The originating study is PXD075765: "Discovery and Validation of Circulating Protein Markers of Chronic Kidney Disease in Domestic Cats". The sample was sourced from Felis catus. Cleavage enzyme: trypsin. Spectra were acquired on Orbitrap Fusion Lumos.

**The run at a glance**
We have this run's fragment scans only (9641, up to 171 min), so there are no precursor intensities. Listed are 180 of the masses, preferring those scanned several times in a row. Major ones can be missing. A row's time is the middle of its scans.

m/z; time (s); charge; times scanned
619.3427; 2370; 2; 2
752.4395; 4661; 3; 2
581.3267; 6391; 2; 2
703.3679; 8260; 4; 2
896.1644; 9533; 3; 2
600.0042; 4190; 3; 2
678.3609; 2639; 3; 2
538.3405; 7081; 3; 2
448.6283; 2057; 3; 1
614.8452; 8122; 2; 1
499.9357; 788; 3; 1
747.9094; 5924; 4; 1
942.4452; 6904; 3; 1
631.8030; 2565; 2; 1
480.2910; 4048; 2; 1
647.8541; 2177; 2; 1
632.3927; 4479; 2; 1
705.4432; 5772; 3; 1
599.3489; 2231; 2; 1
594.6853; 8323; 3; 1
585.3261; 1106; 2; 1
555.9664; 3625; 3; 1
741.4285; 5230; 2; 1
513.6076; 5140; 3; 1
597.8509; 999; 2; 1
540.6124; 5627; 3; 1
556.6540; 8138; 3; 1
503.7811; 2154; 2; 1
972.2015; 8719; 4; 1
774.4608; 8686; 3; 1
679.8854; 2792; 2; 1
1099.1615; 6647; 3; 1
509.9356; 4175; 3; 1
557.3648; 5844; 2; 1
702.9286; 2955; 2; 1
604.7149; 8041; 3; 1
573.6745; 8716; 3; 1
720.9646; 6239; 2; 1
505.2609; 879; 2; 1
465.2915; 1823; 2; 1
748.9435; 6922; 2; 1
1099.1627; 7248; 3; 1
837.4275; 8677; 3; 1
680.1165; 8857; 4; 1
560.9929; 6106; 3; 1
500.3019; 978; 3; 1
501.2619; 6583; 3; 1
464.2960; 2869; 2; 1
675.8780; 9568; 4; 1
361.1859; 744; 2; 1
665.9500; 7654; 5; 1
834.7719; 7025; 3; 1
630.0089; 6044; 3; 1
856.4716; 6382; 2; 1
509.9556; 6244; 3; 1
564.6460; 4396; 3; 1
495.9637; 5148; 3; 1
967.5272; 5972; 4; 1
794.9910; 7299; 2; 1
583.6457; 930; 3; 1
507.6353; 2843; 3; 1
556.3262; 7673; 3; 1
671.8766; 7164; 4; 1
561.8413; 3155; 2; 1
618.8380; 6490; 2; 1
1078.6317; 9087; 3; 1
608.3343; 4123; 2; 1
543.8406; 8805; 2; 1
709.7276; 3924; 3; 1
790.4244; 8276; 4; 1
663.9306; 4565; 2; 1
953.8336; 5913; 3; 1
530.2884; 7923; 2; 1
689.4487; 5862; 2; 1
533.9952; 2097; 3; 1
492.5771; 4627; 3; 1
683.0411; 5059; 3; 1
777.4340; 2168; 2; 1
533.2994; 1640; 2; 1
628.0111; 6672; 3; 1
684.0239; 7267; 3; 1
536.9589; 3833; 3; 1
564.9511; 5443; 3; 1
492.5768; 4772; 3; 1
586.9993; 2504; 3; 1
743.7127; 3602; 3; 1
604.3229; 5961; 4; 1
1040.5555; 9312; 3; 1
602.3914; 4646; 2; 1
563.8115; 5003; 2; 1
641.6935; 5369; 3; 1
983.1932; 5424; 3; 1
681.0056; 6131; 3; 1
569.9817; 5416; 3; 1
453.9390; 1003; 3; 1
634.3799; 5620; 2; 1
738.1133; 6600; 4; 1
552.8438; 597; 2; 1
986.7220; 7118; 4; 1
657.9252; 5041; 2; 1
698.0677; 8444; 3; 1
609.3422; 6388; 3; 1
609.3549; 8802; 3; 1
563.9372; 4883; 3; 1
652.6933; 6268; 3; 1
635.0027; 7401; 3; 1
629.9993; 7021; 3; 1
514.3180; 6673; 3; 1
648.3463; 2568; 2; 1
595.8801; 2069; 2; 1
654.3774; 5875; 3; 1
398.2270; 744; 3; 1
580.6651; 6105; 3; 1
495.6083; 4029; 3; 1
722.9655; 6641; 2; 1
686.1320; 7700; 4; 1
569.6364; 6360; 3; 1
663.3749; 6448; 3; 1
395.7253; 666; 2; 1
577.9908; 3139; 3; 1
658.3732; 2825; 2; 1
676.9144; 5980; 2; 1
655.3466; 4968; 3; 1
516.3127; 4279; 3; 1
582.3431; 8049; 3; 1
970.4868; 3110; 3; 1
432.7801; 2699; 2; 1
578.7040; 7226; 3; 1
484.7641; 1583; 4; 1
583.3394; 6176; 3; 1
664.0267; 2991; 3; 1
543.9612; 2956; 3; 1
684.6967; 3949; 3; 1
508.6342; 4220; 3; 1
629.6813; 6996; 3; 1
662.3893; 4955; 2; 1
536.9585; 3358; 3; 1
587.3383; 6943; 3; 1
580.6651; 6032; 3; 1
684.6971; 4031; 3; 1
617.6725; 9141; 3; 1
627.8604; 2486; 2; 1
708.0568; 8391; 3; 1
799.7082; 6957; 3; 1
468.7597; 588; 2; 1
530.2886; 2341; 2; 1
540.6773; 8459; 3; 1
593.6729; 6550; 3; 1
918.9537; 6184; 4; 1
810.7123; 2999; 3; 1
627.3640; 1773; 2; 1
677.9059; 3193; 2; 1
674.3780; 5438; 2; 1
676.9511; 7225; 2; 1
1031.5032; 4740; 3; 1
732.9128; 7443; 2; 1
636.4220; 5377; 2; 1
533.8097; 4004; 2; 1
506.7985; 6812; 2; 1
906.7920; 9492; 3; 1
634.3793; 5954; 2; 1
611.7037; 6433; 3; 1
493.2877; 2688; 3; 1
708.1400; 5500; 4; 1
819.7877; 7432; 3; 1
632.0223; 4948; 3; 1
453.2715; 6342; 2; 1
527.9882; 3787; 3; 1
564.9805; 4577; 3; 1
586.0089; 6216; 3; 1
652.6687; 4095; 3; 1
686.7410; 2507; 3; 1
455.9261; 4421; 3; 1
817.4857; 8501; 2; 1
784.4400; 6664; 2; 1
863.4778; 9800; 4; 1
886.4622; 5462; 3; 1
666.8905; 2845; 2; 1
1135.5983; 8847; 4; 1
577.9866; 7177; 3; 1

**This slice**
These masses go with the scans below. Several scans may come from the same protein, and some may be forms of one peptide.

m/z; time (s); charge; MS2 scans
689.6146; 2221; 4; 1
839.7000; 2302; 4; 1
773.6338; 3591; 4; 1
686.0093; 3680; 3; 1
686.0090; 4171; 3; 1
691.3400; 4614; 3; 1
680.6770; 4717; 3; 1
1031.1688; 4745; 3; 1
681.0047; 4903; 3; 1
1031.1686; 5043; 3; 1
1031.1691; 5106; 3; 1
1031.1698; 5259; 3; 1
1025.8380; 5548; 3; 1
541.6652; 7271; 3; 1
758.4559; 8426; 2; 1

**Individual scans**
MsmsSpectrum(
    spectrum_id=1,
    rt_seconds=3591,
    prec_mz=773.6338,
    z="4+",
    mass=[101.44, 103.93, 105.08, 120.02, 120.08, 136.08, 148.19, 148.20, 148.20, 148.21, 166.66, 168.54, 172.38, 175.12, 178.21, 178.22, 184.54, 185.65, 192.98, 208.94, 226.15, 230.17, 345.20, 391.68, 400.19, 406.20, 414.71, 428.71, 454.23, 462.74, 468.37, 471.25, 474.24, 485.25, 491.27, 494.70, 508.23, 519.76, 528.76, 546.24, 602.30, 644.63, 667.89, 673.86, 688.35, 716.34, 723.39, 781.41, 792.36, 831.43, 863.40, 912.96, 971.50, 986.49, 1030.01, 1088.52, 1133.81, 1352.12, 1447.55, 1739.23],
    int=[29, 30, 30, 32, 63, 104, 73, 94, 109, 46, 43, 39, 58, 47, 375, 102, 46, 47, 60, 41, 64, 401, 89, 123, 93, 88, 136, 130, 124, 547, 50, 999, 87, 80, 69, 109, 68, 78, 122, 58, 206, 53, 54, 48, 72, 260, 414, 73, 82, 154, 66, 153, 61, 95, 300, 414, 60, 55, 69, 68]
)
Assignments:
175.12  y1
792.36  y6
863.40  y7
1088.52  y9
723.39  y10^2+
831.43  y12^2+
912.96  y13^2+
986.49  y14^2+
1030.01  y15^2+
345.20  b1
474.24  b2
602.30  b3
716.34  b4
546.24  y4-NH3
688.35  a4
120.08  Imm-F
136.08  Imm-Y
230.17  tag ion
Matches:
#1 [TMT6plex]-DEQNM[Oxidation]GLSFYTDK[TMT6plex]PQATQEQMR	very likely, 90%
From: Alpha-1-acid glycoprotein (ORM1, A0ABI7WZE4)

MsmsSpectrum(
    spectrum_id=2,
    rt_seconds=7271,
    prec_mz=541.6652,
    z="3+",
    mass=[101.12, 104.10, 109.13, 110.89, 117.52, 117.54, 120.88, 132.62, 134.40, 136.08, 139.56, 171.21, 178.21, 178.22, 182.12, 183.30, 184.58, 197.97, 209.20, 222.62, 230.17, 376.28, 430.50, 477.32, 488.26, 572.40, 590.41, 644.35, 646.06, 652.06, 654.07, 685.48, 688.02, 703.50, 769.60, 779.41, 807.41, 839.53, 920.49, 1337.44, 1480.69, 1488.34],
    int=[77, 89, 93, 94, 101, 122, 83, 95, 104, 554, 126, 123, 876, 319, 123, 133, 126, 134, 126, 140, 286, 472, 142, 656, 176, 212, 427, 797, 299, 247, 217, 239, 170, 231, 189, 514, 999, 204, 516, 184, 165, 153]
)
Assignments:
376.28  y1
477.32  y2
590.41  y3
703.50  y4
488.26  b2
644.35  b4
807.41  b5
920.49  b6
572.40  y3-H2O
685.48  y4-H2O
779.41  a5
136.08  Imm-Y
230.17  tag ion
Matches:
#1 [TMT6plex]-EQ[Deamidated]VGYLLLTK[TMT6plex]	near certain, 98%
From: Alpha-1-acid glycoprotein (ORM1, A0ABI7WZE4)

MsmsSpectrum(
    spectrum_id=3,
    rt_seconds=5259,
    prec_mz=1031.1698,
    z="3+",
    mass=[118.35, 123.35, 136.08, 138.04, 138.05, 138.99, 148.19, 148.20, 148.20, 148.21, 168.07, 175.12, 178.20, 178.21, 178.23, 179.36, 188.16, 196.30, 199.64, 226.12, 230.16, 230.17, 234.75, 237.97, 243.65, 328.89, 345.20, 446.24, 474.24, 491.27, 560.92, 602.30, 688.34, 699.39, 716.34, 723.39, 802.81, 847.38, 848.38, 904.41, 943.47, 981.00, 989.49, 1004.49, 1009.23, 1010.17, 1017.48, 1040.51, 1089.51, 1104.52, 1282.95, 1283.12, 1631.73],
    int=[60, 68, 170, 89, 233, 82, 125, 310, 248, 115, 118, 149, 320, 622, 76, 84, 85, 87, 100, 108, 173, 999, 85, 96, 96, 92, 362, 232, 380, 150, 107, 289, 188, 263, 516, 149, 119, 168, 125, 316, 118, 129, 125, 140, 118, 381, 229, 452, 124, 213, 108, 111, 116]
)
Same neutral mass as scan 1, in a different charge state, but 28 min later. A modification may sit on another residue here, which would move the fragments between the two sites. Shared peaks include scan 1's b1, b2, b3, b4 and y1.
Assignments:
175.12  y1
345.20  b1
474.24  b2
602.30  b3
716.34  b4
847.38  b5
904.41  b6
1017.48  b7
1104.52  b8
943.47  y8-CH4SO
1040.51  y9-CH4SO
446.24  a2
989.49  a7
136.08  Imm-Y
230.17  tag ion
Matches:
#1 [TMT6plex]-DEQNMGLSFYTDK[TMT6plex]PQATQEQM[Oxidation]R	very likely, 90%
From: Alpha-1-acid glycoprotein (ORM1, A0ABI7WZE4)

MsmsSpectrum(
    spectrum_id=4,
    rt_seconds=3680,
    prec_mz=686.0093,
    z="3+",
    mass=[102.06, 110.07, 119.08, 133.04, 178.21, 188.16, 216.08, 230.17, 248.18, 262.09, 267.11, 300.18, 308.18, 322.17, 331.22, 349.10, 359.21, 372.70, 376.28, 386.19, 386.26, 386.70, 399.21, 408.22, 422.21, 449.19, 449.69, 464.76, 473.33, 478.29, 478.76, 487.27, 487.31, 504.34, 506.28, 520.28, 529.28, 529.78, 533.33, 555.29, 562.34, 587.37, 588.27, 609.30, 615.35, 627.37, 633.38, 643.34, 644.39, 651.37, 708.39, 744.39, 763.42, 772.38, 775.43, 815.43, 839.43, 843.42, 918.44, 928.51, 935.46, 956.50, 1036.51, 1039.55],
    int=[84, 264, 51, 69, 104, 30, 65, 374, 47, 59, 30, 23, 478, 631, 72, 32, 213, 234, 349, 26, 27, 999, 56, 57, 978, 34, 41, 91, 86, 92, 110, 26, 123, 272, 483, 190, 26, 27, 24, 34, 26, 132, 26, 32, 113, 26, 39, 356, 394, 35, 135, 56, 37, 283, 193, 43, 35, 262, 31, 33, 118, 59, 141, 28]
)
Assignments:
376.28  y1
504.34  y2
651.37  y3
708.39  y4
839.43  y5
359.21  b1
506.28  b2
643.34  b3
322.17  b3^2+
772.38  b4
386.70  b4^2+
843.42  b5
422.21  b5^2+
956.50  b6
478.76  b6^2+
529.28  b7^2+
609.30  b8^2+
487.31  y2-NH3
587.37  y3-CH4SO
644.39  y4-CH4SO
775.43  y5-CH4SO
935.46  y6-CH4SO
1036.51  y7-CH4SO
1039.55  b7-H2O
520.28  b7-H2O^2+
331.22  a1
478.29  a2
615.35  a3
744.39  a4
815.43  a5
928.51  a6
262.09  int(TC[Carbamidomethyl])
267.11  int(HE)
349.10  int(C[Carbamidomethyl]MG)
102.06  Imm-E
110.07  Imm-H
133.04  Imm-C(cam)
230.17  tag ion
529.78  b7^2+ iso1
Matches:
#1 [TMT6plex]-EFHEAITC[Carbamidomethyl]MGM[Oxidation]QK[TMT6plex]	near certain, 99%
From: Alpha-1-acid glycoprotein (ORM1, A0ABI7WZE4)

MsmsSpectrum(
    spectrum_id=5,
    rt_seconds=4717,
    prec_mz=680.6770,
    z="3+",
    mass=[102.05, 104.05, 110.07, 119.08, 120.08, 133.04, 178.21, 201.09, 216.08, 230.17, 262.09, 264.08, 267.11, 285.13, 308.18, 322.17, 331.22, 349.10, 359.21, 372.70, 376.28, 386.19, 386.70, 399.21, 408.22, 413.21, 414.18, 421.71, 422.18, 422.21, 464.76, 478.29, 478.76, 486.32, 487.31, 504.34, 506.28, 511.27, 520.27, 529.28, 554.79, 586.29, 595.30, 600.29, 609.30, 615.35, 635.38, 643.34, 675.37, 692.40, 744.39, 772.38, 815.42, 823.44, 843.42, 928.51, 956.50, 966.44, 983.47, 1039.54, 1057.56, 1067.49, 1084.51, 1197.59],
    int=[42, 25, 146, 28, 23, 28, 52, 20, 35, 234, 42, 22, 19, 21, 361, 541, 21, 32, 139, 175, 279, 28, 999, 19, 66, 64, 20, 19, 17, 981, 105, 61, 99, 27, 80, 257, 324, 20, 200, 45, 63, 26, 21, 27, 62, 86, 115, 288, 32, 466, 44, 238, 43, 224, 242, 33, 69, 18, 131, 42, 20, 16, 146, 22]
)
Against scan 4, this peptide measures about 16.00 Da lighter. Shared peaks include scan 4's b5, b5^2+, b6, b6^2+, b7^2+, b8^2+, y1 and y2. Shifted by that mass: that scan's y3 to 635.38, y4 to 692.40, y5 to 823.44.
Assignments:
376.28  y1
504.34  y2
635.38  y3
692.40  y4
823.44  y5
983.47  y6
1084.51  y7
1197.59  y8
359.21  b1
506.28  b2
643.34  b3
322.17  b3^2+
772.38  b4
386.70  b4^2+
843.42  b5
422.21  b5^2+
956.50  b6
478.76  b6^2+
1057.56  b7
529.28  b7^2+
609.30  b8^2+
486.32  y2-H2O
487.31  y2-NH3
675.37  y4-NH3
966.44  y6-NH3
1067.49  y7-NH3
413.21  b5-H2O^2+
1039.54  b7-H2O
520.27  b7-H2O^2+
600.29  b8-H2O^2+
331.22  a1
478.29  a2
615.35  a3
744.39  a4
815.42  a5
928.51  a6
201.09  int(EA)
262.09  int(TC[Carbamidomethyl])
267.11  int(HE)
285.13  int(FH)
349.10  int(C[Carbamidomethyl]MG)
414.18  int(FHE)
102.05  Imm-E
104.05  Imm-M
110.07  Imm-H
120.08  Imm-F
133.04  Imm-C(cam)
230.17  tag ion
Matches:
#1 [TMT6plex]-EFHEAITC[Carbamidomethyl]MGMQK[TMT6plex]	near certain, 99%
From: Alpha-1-acid glycoprotein (ORM1, A0ABI7WZE4)

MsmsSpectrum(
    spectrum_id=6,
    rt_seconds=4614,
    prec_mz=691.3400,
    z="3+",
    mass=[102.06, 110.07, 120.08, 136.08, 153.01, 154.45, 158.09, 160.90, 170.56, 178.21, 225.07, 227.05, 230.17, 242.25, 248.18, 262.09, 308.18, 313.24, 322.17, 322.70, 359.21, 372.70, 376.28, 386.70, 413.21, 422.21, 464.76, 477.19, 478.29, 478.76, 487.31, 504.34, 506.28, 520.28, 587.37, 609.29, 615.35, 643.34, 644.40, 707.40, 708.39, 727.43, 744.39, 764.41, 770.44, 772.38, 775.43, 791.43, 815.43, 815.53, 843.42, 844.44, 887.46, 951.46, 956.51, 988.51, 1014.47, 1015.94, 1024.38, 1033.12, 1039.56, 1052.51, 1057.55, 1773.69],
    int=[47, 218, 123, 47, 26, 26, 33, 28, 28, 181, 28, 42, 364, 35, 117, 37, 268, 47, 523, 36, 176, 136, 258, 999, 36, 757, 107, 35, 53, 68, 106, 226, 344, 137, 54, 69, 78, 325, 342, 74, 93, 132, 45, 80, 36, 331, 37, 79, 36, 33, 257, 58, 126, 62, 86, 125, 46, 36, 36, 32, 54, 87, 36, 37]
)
Against scan 4, the neutral mass is about 15.99 Da heavier. The peaks in common include scan 4's b5, b5^2+, b6, b6^2+, b8^2+, y1, y2 and y4.
Assignments:
376.28  y1
504.34  y2
708.39  y4
359.21  b1
506.28  b2
643.34  b3
322.17  b3^2+
772.38  b4
386.70  b4^2+
843.42  b5
422.21  b5^2+
956.51  b6
478.76  b6^2+
1057.55  b7
609.29  b8^2+
487.31  y2-NH3
587.37  y3-CH4SO
644.40  y4-CH4SO
791.43  y5-CH4SO
951.46  y6-CH4SO
1052.51  y7-CH4SO
413.21  b5-H2O^2+
520.28  b7-H2O^2+
478.29  a2
615.35  a3
744.39  a4
262.09  int(TC[Carbamidomethyl])
102.06  Imm-E
110.07  Imm-H
120.08  Imm-F
230.17  tag ion
Matches:
#1 [TMT6plex]-EFHEAITC[Carbamidomethyl]M[Oxidation]GM[Oxidation]QK[TMT6plex]	near certain, 99%
From: Alpha-1-acid glycoprotein (ORM1, A0ABI7WZE4)

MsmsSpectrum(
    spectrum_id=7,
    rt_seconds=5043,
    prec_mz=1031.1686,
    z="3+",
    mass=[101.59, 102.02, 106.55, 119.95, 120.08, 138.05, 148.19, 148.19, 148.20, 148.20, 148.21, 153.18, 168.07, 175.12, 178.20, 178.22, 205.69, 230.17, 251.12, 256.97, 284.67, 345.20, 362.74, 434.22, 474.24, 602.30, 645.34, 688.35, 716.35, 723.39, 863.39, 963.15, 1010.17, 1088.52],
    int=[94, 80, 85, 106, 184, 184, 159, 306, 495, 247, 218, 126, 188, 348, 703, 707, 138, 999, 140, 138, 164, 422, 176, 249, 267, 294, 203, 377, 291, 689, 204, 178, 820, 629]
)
The same precursor as scan 3, but 4 min earlier. A modification may sit on another residue here, which would move the fragments between the two sites. Recurring here: scan 3's b1, b2, b3, b4 and y1.
Assignments:
175.12  y1
434.22  y3
1088.52  y9
723.39  y10^2+
345.20  b1
474.24  b2
602.30  b3
716.35  b4
688.35  a4
120.08  Imm-F
230.17  tag ion
Matches:
#1 [TMT6plex]-DEQNM[Oxidation]GLSFYTDK[TMT6plex]PQATQEQMR	very likely, 90%
From: Alpha-1-acid glycoprotein (ORM1, A0ABI7WZE4)

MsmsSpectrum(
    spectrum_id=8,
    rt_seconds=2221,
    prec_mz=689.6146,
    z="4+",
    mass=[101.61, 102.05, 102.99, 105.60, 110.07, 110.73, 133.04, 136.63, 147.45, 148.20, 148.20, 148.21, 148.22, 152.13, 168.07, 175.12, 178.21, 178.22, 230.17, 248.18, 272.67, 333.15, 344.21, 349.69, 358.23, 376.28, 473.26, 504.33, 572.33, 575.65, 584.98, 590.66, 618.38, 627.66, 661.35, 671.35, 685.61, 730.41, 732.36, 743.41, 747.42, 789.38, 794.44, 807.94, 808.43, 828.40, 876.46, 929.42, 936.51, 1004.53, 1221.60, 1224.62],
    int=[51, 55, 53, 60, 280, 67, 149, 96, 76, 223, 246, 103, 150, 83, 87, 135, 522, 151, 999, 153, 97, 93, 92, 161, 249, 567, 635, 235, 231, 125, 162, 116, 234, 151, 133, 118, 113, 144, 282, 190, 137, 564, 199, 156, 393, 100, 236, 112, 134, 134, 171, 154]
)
Assignments:
376.28  y1
504.33  y2
618.38  y3
747.42  y4
876.46  y5
1004.53  y6
358.23  b1
473.26  b2
572.33  b3
732.36  b4
789.38  b5
743.41  b9^2+
807.94  b10^2+
102.05  Imm-E
110.07  Imm-H
133.04  Imm-C(cam)
230.17  tag ion
Matches:
#1 [TMT6plex]-QDVC[Carbamidomethyl]GPLEK[TMT6plex]EHQEENQK[TMT6plex]	near certain, 99%
From: Alpha-1-acid glycoprotein (ORM1, A0ABI7WZE4)

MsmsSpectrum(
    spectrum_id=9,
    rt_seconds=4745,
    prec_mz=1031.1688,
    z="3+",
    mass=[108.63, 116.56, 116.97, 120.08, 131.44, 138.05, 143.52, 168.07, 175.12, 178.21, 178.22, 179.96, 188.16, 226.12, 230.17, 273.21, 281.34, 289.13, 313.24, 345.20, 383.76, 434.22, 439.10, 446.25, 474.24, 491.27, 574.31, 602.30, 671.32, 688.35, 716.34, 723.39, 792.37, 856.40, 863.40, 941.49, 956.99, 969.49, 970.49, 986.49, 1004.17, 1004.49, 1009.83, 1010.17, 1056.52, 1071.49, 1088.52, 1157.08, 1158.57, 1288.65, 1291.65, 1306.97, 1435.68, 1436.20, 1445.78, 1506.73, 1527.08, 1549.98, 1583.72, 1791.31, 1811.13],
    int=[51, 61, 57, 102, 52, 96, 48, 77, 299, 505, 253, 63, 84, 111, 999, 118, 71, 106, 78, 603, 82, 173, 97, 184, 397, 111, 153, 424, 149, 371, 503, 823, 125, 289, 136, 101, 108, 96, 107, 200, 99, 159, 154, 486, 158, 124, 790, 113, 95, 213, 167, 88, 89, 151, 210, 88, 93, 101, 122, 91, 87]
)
The same precursor as scan 7, but 5 min earlier. Shared peaks include scan 7's b1, b2, b3, b4, y1, y3, y9 and y10^2+.
Assignments:
175.12  y1
434.22  y3
792.37  y6
863.40  y7
1088.52  y9
1445.78  y10
723.39  y10^2+
986.49  y14^2+
345.20  b1
474.24  b2
602.30  b3
716.34  b4
289.13  y2-NH3
1071.49  y9-NH3
856.40  b6-CH4SO
969.49  b7-CH4SO
1056.52  b8-CH4SO
446.25  a2
574.31  a3
688.35  a4
1009.83  precursor-CH4SO^3+
226.12  int(PQ)
120.08  Imm-F
230.17  tag ion
970.49  b7-CH4SO iso1
1010.17  precursor-CH4SO^3+ iso1
Matches:
#1 [TMT6plex]-DEQNM[Oxidation]GLSFYTDK[TMT6plex]PQATQEQMR	near certain, 99%
From: Alpha-1-acid glycoprotein (ORM1, A0ABI7WZE4)

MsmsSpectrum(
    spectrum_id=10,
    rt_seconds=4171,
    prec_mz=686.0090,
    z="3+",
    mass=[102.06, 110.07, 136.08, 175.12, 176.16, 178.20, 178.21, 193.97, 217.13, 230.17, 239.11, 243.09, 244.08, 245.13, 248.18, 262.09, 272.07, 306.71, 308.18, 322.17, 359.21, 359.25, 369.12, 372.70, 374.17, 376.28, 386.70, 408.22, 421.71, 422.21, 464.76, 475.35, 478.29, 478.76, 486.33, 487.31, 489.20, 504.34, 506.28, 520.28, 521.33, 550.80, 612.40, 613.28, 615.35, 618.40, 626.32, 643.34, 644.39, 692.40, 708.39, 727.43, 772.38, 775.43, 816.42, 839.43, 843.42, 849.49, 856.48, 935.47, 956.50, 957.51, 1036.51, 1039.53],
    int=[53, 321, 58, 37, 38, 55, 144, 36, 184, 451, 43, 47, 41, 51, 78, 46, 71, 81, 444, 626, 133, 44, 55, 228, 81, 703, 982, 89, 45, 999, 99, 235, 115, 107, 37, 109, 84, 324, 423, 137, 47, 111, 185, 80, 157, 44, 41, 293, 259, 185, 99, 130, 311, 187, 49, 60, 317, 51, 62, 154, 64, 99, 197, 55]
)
The same precursor as scan 4, but 8 min later. A modification may sit on another residue here, which would move the fragments between the two sites. Shared peaks include scan 4's b4^2+, b5, b5^2+, b6, b6^2+, y1, y2 and y5.
Assignments:
376.28  y1
504.34  y2
692.40  y4
839.43  y5
359.21  b1
506.28  b2
643.34  b3
322.17  b3^2+
772.38  b4
386.70  b4^2+
843.42  b5
422.21  b5^2+
956.50  b6
478.76  b6^2+
359.25  y1-NH3
486.33  y2-H2O
487.31  y2-NH3
775.43  y5-CH4SO
935.47  y6-CH4SO
1036.51  y7-CH4SO
1039.53  b7-H2O
520.28  b7-H2O^2+
478.29  a2
615.35  a3
244.08  int(TC[Carbamidomethyl]-H2O)
262.09  int(TC[Carbamidomethyl])
102.06  Imm-E
110.07  Imm-H
230.17  tag ion
Matches:
#1 [TMT6plex]-EFHEAITC[Carbamidomethyl]M[Oxidation]GMQK[TMT6plex]	likely, 75%
#2 [TMT6plex]-EFHEAITC[Carbamidomethyl]MGM[Oxidation]QK[TMT6plex]	long shot, 20%
From: Alpha-1-acid glycoprotein (ORM1, A0ABI7WZE4)

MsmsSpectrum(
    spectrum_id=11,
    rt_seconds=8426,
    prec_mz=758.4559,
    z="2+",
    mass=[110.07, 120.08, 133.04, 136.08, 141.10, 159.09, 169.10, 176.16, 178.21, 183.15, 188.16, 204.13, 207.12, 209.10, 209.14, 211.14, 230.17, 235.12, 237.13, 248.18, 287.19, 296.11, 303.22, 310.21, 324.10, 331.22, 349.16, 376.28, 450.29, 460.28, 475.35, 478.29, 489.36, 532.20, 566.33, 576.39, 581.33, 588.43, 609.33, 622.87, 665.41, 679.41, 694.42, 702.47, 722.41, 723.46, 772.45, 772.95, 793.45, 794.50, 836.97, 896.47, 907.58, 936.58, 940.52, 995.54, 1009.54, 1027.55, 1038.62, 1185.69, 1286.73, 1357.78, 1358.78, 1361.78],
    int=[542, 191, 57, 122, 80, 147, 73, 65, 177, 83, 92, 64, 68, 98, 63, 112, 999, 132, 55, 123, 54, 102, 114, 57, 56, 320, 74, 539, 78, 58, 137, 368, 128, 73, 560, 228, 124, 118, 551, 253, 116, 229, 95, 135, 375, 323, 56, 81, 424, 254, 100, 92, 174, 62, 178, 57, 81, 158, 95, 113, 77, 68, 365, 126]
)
Assignments:
376.28  y1
489.36  y2
576.39  y3
723.46  y4
794.50  y5
907.58  y6
1038.62  y7
1185.69  y8
331.22  b1
478.29  b2
609.33  b3
722.41  b4
793.45  b5
940.52  b6
1027.55  b7
460.28  b2-H2O
1009.54  b7-H2O
303.22  a1
450.29  a2
581.33  a3
694.42  a4
120.08  Imm-F
230.17  tag ion
Matches:
#1 [TMT6plex]-TFMLAFSLK[TMT6plex]	near certain, 99%
From: Alpha-1-acid glycoprotein (ORM1, A0ABI7WZE4)

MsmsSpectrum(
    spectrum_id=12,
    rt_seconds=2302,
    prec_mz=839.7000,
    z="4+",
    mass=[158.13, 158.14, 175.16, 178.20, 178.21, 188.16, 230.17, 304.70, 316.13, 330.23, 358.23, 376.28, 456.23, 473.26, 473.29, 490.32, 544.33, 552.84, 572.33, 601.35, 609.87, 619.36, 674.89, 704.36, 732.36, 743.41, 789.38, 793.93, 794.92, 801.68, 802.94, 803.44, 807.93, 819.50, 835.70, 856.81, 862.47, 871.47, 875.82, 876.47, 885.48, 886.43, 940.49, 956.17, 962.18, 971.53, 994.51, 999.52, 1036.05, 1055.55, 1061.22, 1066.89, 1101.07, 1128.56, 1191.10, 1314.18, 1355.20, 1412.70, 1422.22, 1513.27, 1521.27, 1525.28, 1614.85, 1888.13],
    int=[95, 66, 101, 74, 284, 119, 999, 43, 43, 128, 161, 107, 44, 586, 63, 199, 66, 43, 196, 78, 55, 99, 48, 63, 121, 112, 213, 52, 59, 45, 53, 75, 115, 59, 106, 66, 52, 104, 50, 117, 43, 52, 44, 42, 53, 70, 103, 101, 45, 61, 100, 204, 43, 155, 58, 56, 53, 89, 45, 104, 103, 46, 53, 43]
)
Relative to scan 8, the neutral mass is about 600.34 Da heavier. The peaks in common include scan 8's b1, b2, b3, b4, b5, b9^2+, b10^2+ and y1.
Assignments:
376.28  y1
490.32  y2
619.36  y3
552.84  y5^2+
609.87  y6^2+
802.94  y9^2+
871.47  y10^2+
358.23  b1
473.26  b2
572.33  b3
732.36  b4
789.38  b5
886.43  b6
999.52  b7
1128.56  b8
743.41  b9^2+
1614.85  b10
807.93  b10^2+
876.47  b11^2+
940.49  b12^2+
956.17  b18^3+
473.29  y2-NH3
601.35  y3-H2O
793.93  y9-H2O^2+
862.47  y10-H2O^2+
456.23  b2-NH3
330.23  a1
544.33  a3
704.36  a4
971.53  a7
230.17  tag ion
803.44  y9^2+ iso1
Matches:
#1 [TMT6plex]-QDVC[Carbamidomethyl]GPLEK[TMT6plex]EHQEENQK[TMT6plex]ENK[TMT6plex]	near certain, 99%
From: Alpha-1-acid glycoprotein (ORM1, A0ABI7WZE4)

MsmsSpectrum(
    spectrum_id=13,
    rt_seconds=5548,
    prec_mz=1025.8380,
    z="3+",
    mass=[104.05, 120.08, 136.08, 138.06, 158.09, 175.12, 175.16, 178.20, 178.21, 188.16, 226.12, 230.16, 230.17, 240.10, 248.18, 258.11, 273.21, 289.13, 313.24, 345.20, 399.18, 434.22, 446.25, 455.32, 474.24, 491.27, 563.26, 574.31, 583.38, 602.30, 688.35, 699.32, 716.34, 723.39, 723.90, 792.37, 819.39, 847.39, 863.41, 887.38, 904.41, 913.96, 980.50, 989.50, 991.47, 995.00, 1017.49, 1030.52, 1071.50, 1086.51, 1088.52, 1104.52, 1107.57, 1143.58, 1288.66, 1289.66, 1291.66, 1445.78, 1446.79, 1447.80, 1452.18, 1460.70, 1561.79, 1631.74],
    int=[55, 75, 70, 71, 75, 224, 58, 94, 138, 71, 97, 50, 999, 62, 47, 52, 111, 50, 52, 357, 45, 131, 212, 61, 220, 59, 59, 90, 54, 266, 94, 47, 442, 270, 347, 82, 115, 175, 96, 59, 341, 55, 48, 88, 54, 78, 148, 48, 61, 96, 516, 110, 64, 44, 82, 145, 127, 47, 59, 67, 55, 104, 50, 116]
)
Against scan 7, the neutral mass is about 15.99 Da lighter. Recurring here: that scan's b1, b2, b3, b4, y1, y3, y9 and y10^2+.
Assignments:
175.12  y1
434.22  y3
563.26  y4
792.37  y6
863.41  y7
991.47  y8
1088.52  y9
1445.78  y10
723.39  y10^2+
345.20  b1
474.24  b2
602.30  b3
716.34  b4
847.39  b5
904.41  b6
1017.49  b7
1104.52  b8
158.09  y1-NH3
289.13  y2-NH3
1071.50  y9-NH3
699.32  b4-NH3
887.38  b6-NH3
1086.51  b8-H2O
446.25  a2
574.31  a3
688.35  a4
819.39  a5
989.50  a7
226.12  int(PQ)
240.10  int(EQ-H2O)
258.11  int(EQ)
455.32  int(K[TMT6plex]P)
583.38  int(K[TMT6plex]PQ)
104.05  Imm-M
120.08  Imm-F
136.08  Imm-Y
230.17  tag ion
723.90  y10^2+ iso1
1446.79  y10 iso1
1447.80  y10 iso2
Matches:
#1 [TMT6plex]-DEQNMGLSFYTDK[TMT6plex]PQATQEQMR	near certain, 99%
From: Alpha-1-acid glycoprotein (ORM1, A0ABI7WZE4)

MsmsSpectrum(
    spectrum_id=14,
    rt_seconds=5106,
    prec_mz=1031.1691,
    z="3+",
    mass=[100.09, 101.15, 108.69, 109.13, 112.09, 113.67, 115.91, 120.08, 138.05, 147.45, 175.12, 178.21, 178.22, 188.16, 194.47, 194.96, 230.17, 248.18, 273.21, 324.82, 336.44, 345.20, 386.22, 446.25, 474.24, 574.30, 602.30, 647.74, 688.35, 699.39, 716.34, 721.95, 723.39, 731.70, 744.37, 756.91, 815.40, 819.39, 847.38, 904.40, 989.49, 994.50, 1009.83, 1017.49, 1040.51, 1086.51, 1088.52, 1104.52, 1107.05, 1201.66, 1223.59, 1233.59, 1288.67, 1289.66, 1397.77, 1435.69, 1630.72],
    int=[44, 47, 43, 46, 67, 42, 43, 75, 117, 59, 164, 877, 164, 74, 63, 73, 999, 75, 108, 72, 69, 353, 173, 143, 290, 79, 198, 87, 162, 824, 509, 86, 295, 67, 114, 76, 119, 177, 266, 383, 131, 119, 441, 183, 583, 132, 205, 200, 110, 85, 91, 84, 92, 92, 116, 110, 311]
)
Same precursor as scan 9, but 6 min later. A modification may sit on another residue here, which would move the fragments between the two sites. The peaks in common include that scan's b1, b2, b3, b4 and y1.
Assignments:
175.12  y1
345.20  b1
474.24  b2
602.30  b3
716.34  b4
847.38  b5
904.40  b6
1017.49  b7
1104.52  b8
1630.72  b12
994.50  b13^2+
1107.05  b15^2+
386.22  y3-CH4SO
744.37  y6-CH4SO
815.40  y7-CH4SO
1040.51  y9-CH4SO
1397.77  y10-CH4SO
1086.51  b8-H2O
1233.59  b9-H2O
446.25  a2
574.30  a3
688.35  a4
819.39  a5
989.49  a7
1009.83  precursor-CH4SO^3+
112.09  Imm-R-NH3
120.08  Imm-F
230.17  tag ion
Matches:
#1 [TMT6plex]-DEQNMGLSFYTDK[TMT6plex]PQATQEQM[Oxidation]R	near certain, 99%
From: Alpha-1-acid glycoprotein (ORM1, A0ABI7WZE4)

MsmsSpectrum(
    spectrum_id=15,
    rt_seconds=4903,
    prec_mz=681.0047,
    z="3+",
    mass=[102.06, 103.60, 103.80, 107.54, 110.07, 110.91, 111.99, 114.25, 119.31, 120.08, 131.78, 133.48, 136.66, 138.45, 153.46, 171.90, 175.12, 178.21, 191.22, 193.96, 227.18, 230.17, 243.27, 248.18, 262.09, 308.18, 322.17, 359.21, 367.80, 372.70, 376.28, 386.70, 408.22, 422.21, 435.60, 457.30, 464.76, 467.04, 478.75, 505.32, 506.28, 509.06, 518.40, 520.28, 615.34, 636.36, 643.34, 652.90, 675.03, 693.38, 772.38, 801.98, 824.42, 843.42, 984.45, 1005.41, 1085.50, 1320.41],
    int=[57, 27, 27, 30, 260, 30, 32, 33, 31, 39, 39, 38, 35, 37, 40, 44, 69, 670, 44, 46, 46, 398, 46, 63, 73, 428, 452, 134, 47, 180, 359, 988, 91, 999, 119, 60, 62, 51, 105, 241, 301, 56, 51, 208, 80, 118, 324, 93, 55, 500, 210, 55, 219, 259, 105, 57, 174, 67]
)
Relative to scan 5, this peptide measures about 0.98 Da heavier. The peaks in common include that scan's b3, b3^2+, b4, b4^2+, b5, b5^2+, b6^2+ and y1. Shifted by that mass: scan 5's y2 to 505.32, y3 to 636.36, y4 to 693.38, y5 to 824.42, y6 to 984.45.
Assignments:
376.28  y1
505.32  y2
636.36  y3
693.38  y4
824.42  y5
984.45  y6
1085.50  y7
359.21  b1
506.28  b2
643.34  b3
322.17  b3^2+
772.38  b4
386.70  b4^2+
843.42  b5
422.21  b5^2+
478.75  b6^2+
520.28  b7-H2O^2+
615.34  a3
262.09  int(TC[Carbamidomethyl])
102.06  Imm-E
110.07  Imm-H
120.08  Imm-F
230.17  tag ion
Matches:
#1 [TMT6plex]-EFHEAITC[Carbamidomethyl]MGMQ[Deamidated]K[TMT6plex]	near certain, 99%
From: Alpha-1-acid glycoprotein (ORM1, A0ABI7WZE4)

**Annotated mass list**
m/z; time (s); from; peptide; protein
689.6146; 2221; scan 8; [TMT6plex]-QDVC[Carbamidomethyl]GPLEK[TMT6plex]EHQEENQK[TMT6plex]; ORM1
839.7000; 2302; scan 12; [TMT6plex]-QDVC[Carbamidomethyl]GPLEK[TMT6plex]EHQEENQK[TMT6plex]ENK[TMT6plex]; ORM1
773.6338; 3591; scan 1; [TMT6plex]-DEQNM[Oxidation]GLSFYTDK[TMT6plex]PQATQEQMR; ORM1
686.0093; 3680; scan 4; [TMT6plex]-EFHEAITC[Carbamidomethyl]MGM[Oxidation]QK[TMT6plex]; ORM1
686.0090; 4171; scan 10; [TMT6plex]-EFHEAITC[Carbamidomethyl]M[Oxidation]GMQK[TMT6plex] (site uncertain); ORM1
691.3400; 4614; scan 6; [TMT6plex]-EFHEAITC[Carbamidomethyl]M[Oxidation]GM[Oxidation]QK[TMT6plex]; ORM1
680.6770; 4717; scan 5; [TMT6plex]-EFHEAITC[Carbamidomethyl]MGMQK[TMT6plex]; ORM1
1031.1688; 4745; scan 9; [TMT6plex]-DEQNM[Oxidation]GLSFYTDK[TMT6plex]PQATQEQMR; ORM1
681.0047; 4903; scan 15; [TMT6plex]-EFHEAITC[Carbamidomethyl]MGMQ[Deamidated]K[TMT6plex]; ORM1
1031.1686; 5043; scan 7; [TMT6plex]-DEQNM[Oxidation]GLSFYTDK[TMT6plex]PQATQEQMR; ORM1
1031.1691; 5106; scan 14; [TMT6plex]-DEQNMGLSFYTDK[TMT6plex]PQATQEQM[Oxidation]R; ORM1
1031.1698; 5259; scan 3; [TMT6plex]-DEQNMGLSFYTDK[TMT6plex]PQATQEQM[Oxidation]R; ORM1
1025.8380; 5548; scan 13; [TMT6plex]-DEQNMGLSFYTDK[TMT6plex]PQATQEQMR; ORM1
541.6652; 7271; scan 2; [TMT6plex]-EQ[Deamidated]VGYLLLTK[TMT6plex]; ORM1
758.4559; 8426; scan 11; [TMT6plex]-TFMLAFSLK[TMT6plex]; ORM1

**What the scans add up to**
- Scans 1, 2, 3, 4, 5, 6, 7, 8, 9, 10, 11, 12, 13, 14 and 15: 6 peptides of Alpha-1-acid glycoprotein (ORM1, A0ABI7WZE4). These scans cover residues 114-123, 127-170 and 180-199 of its 201 residues.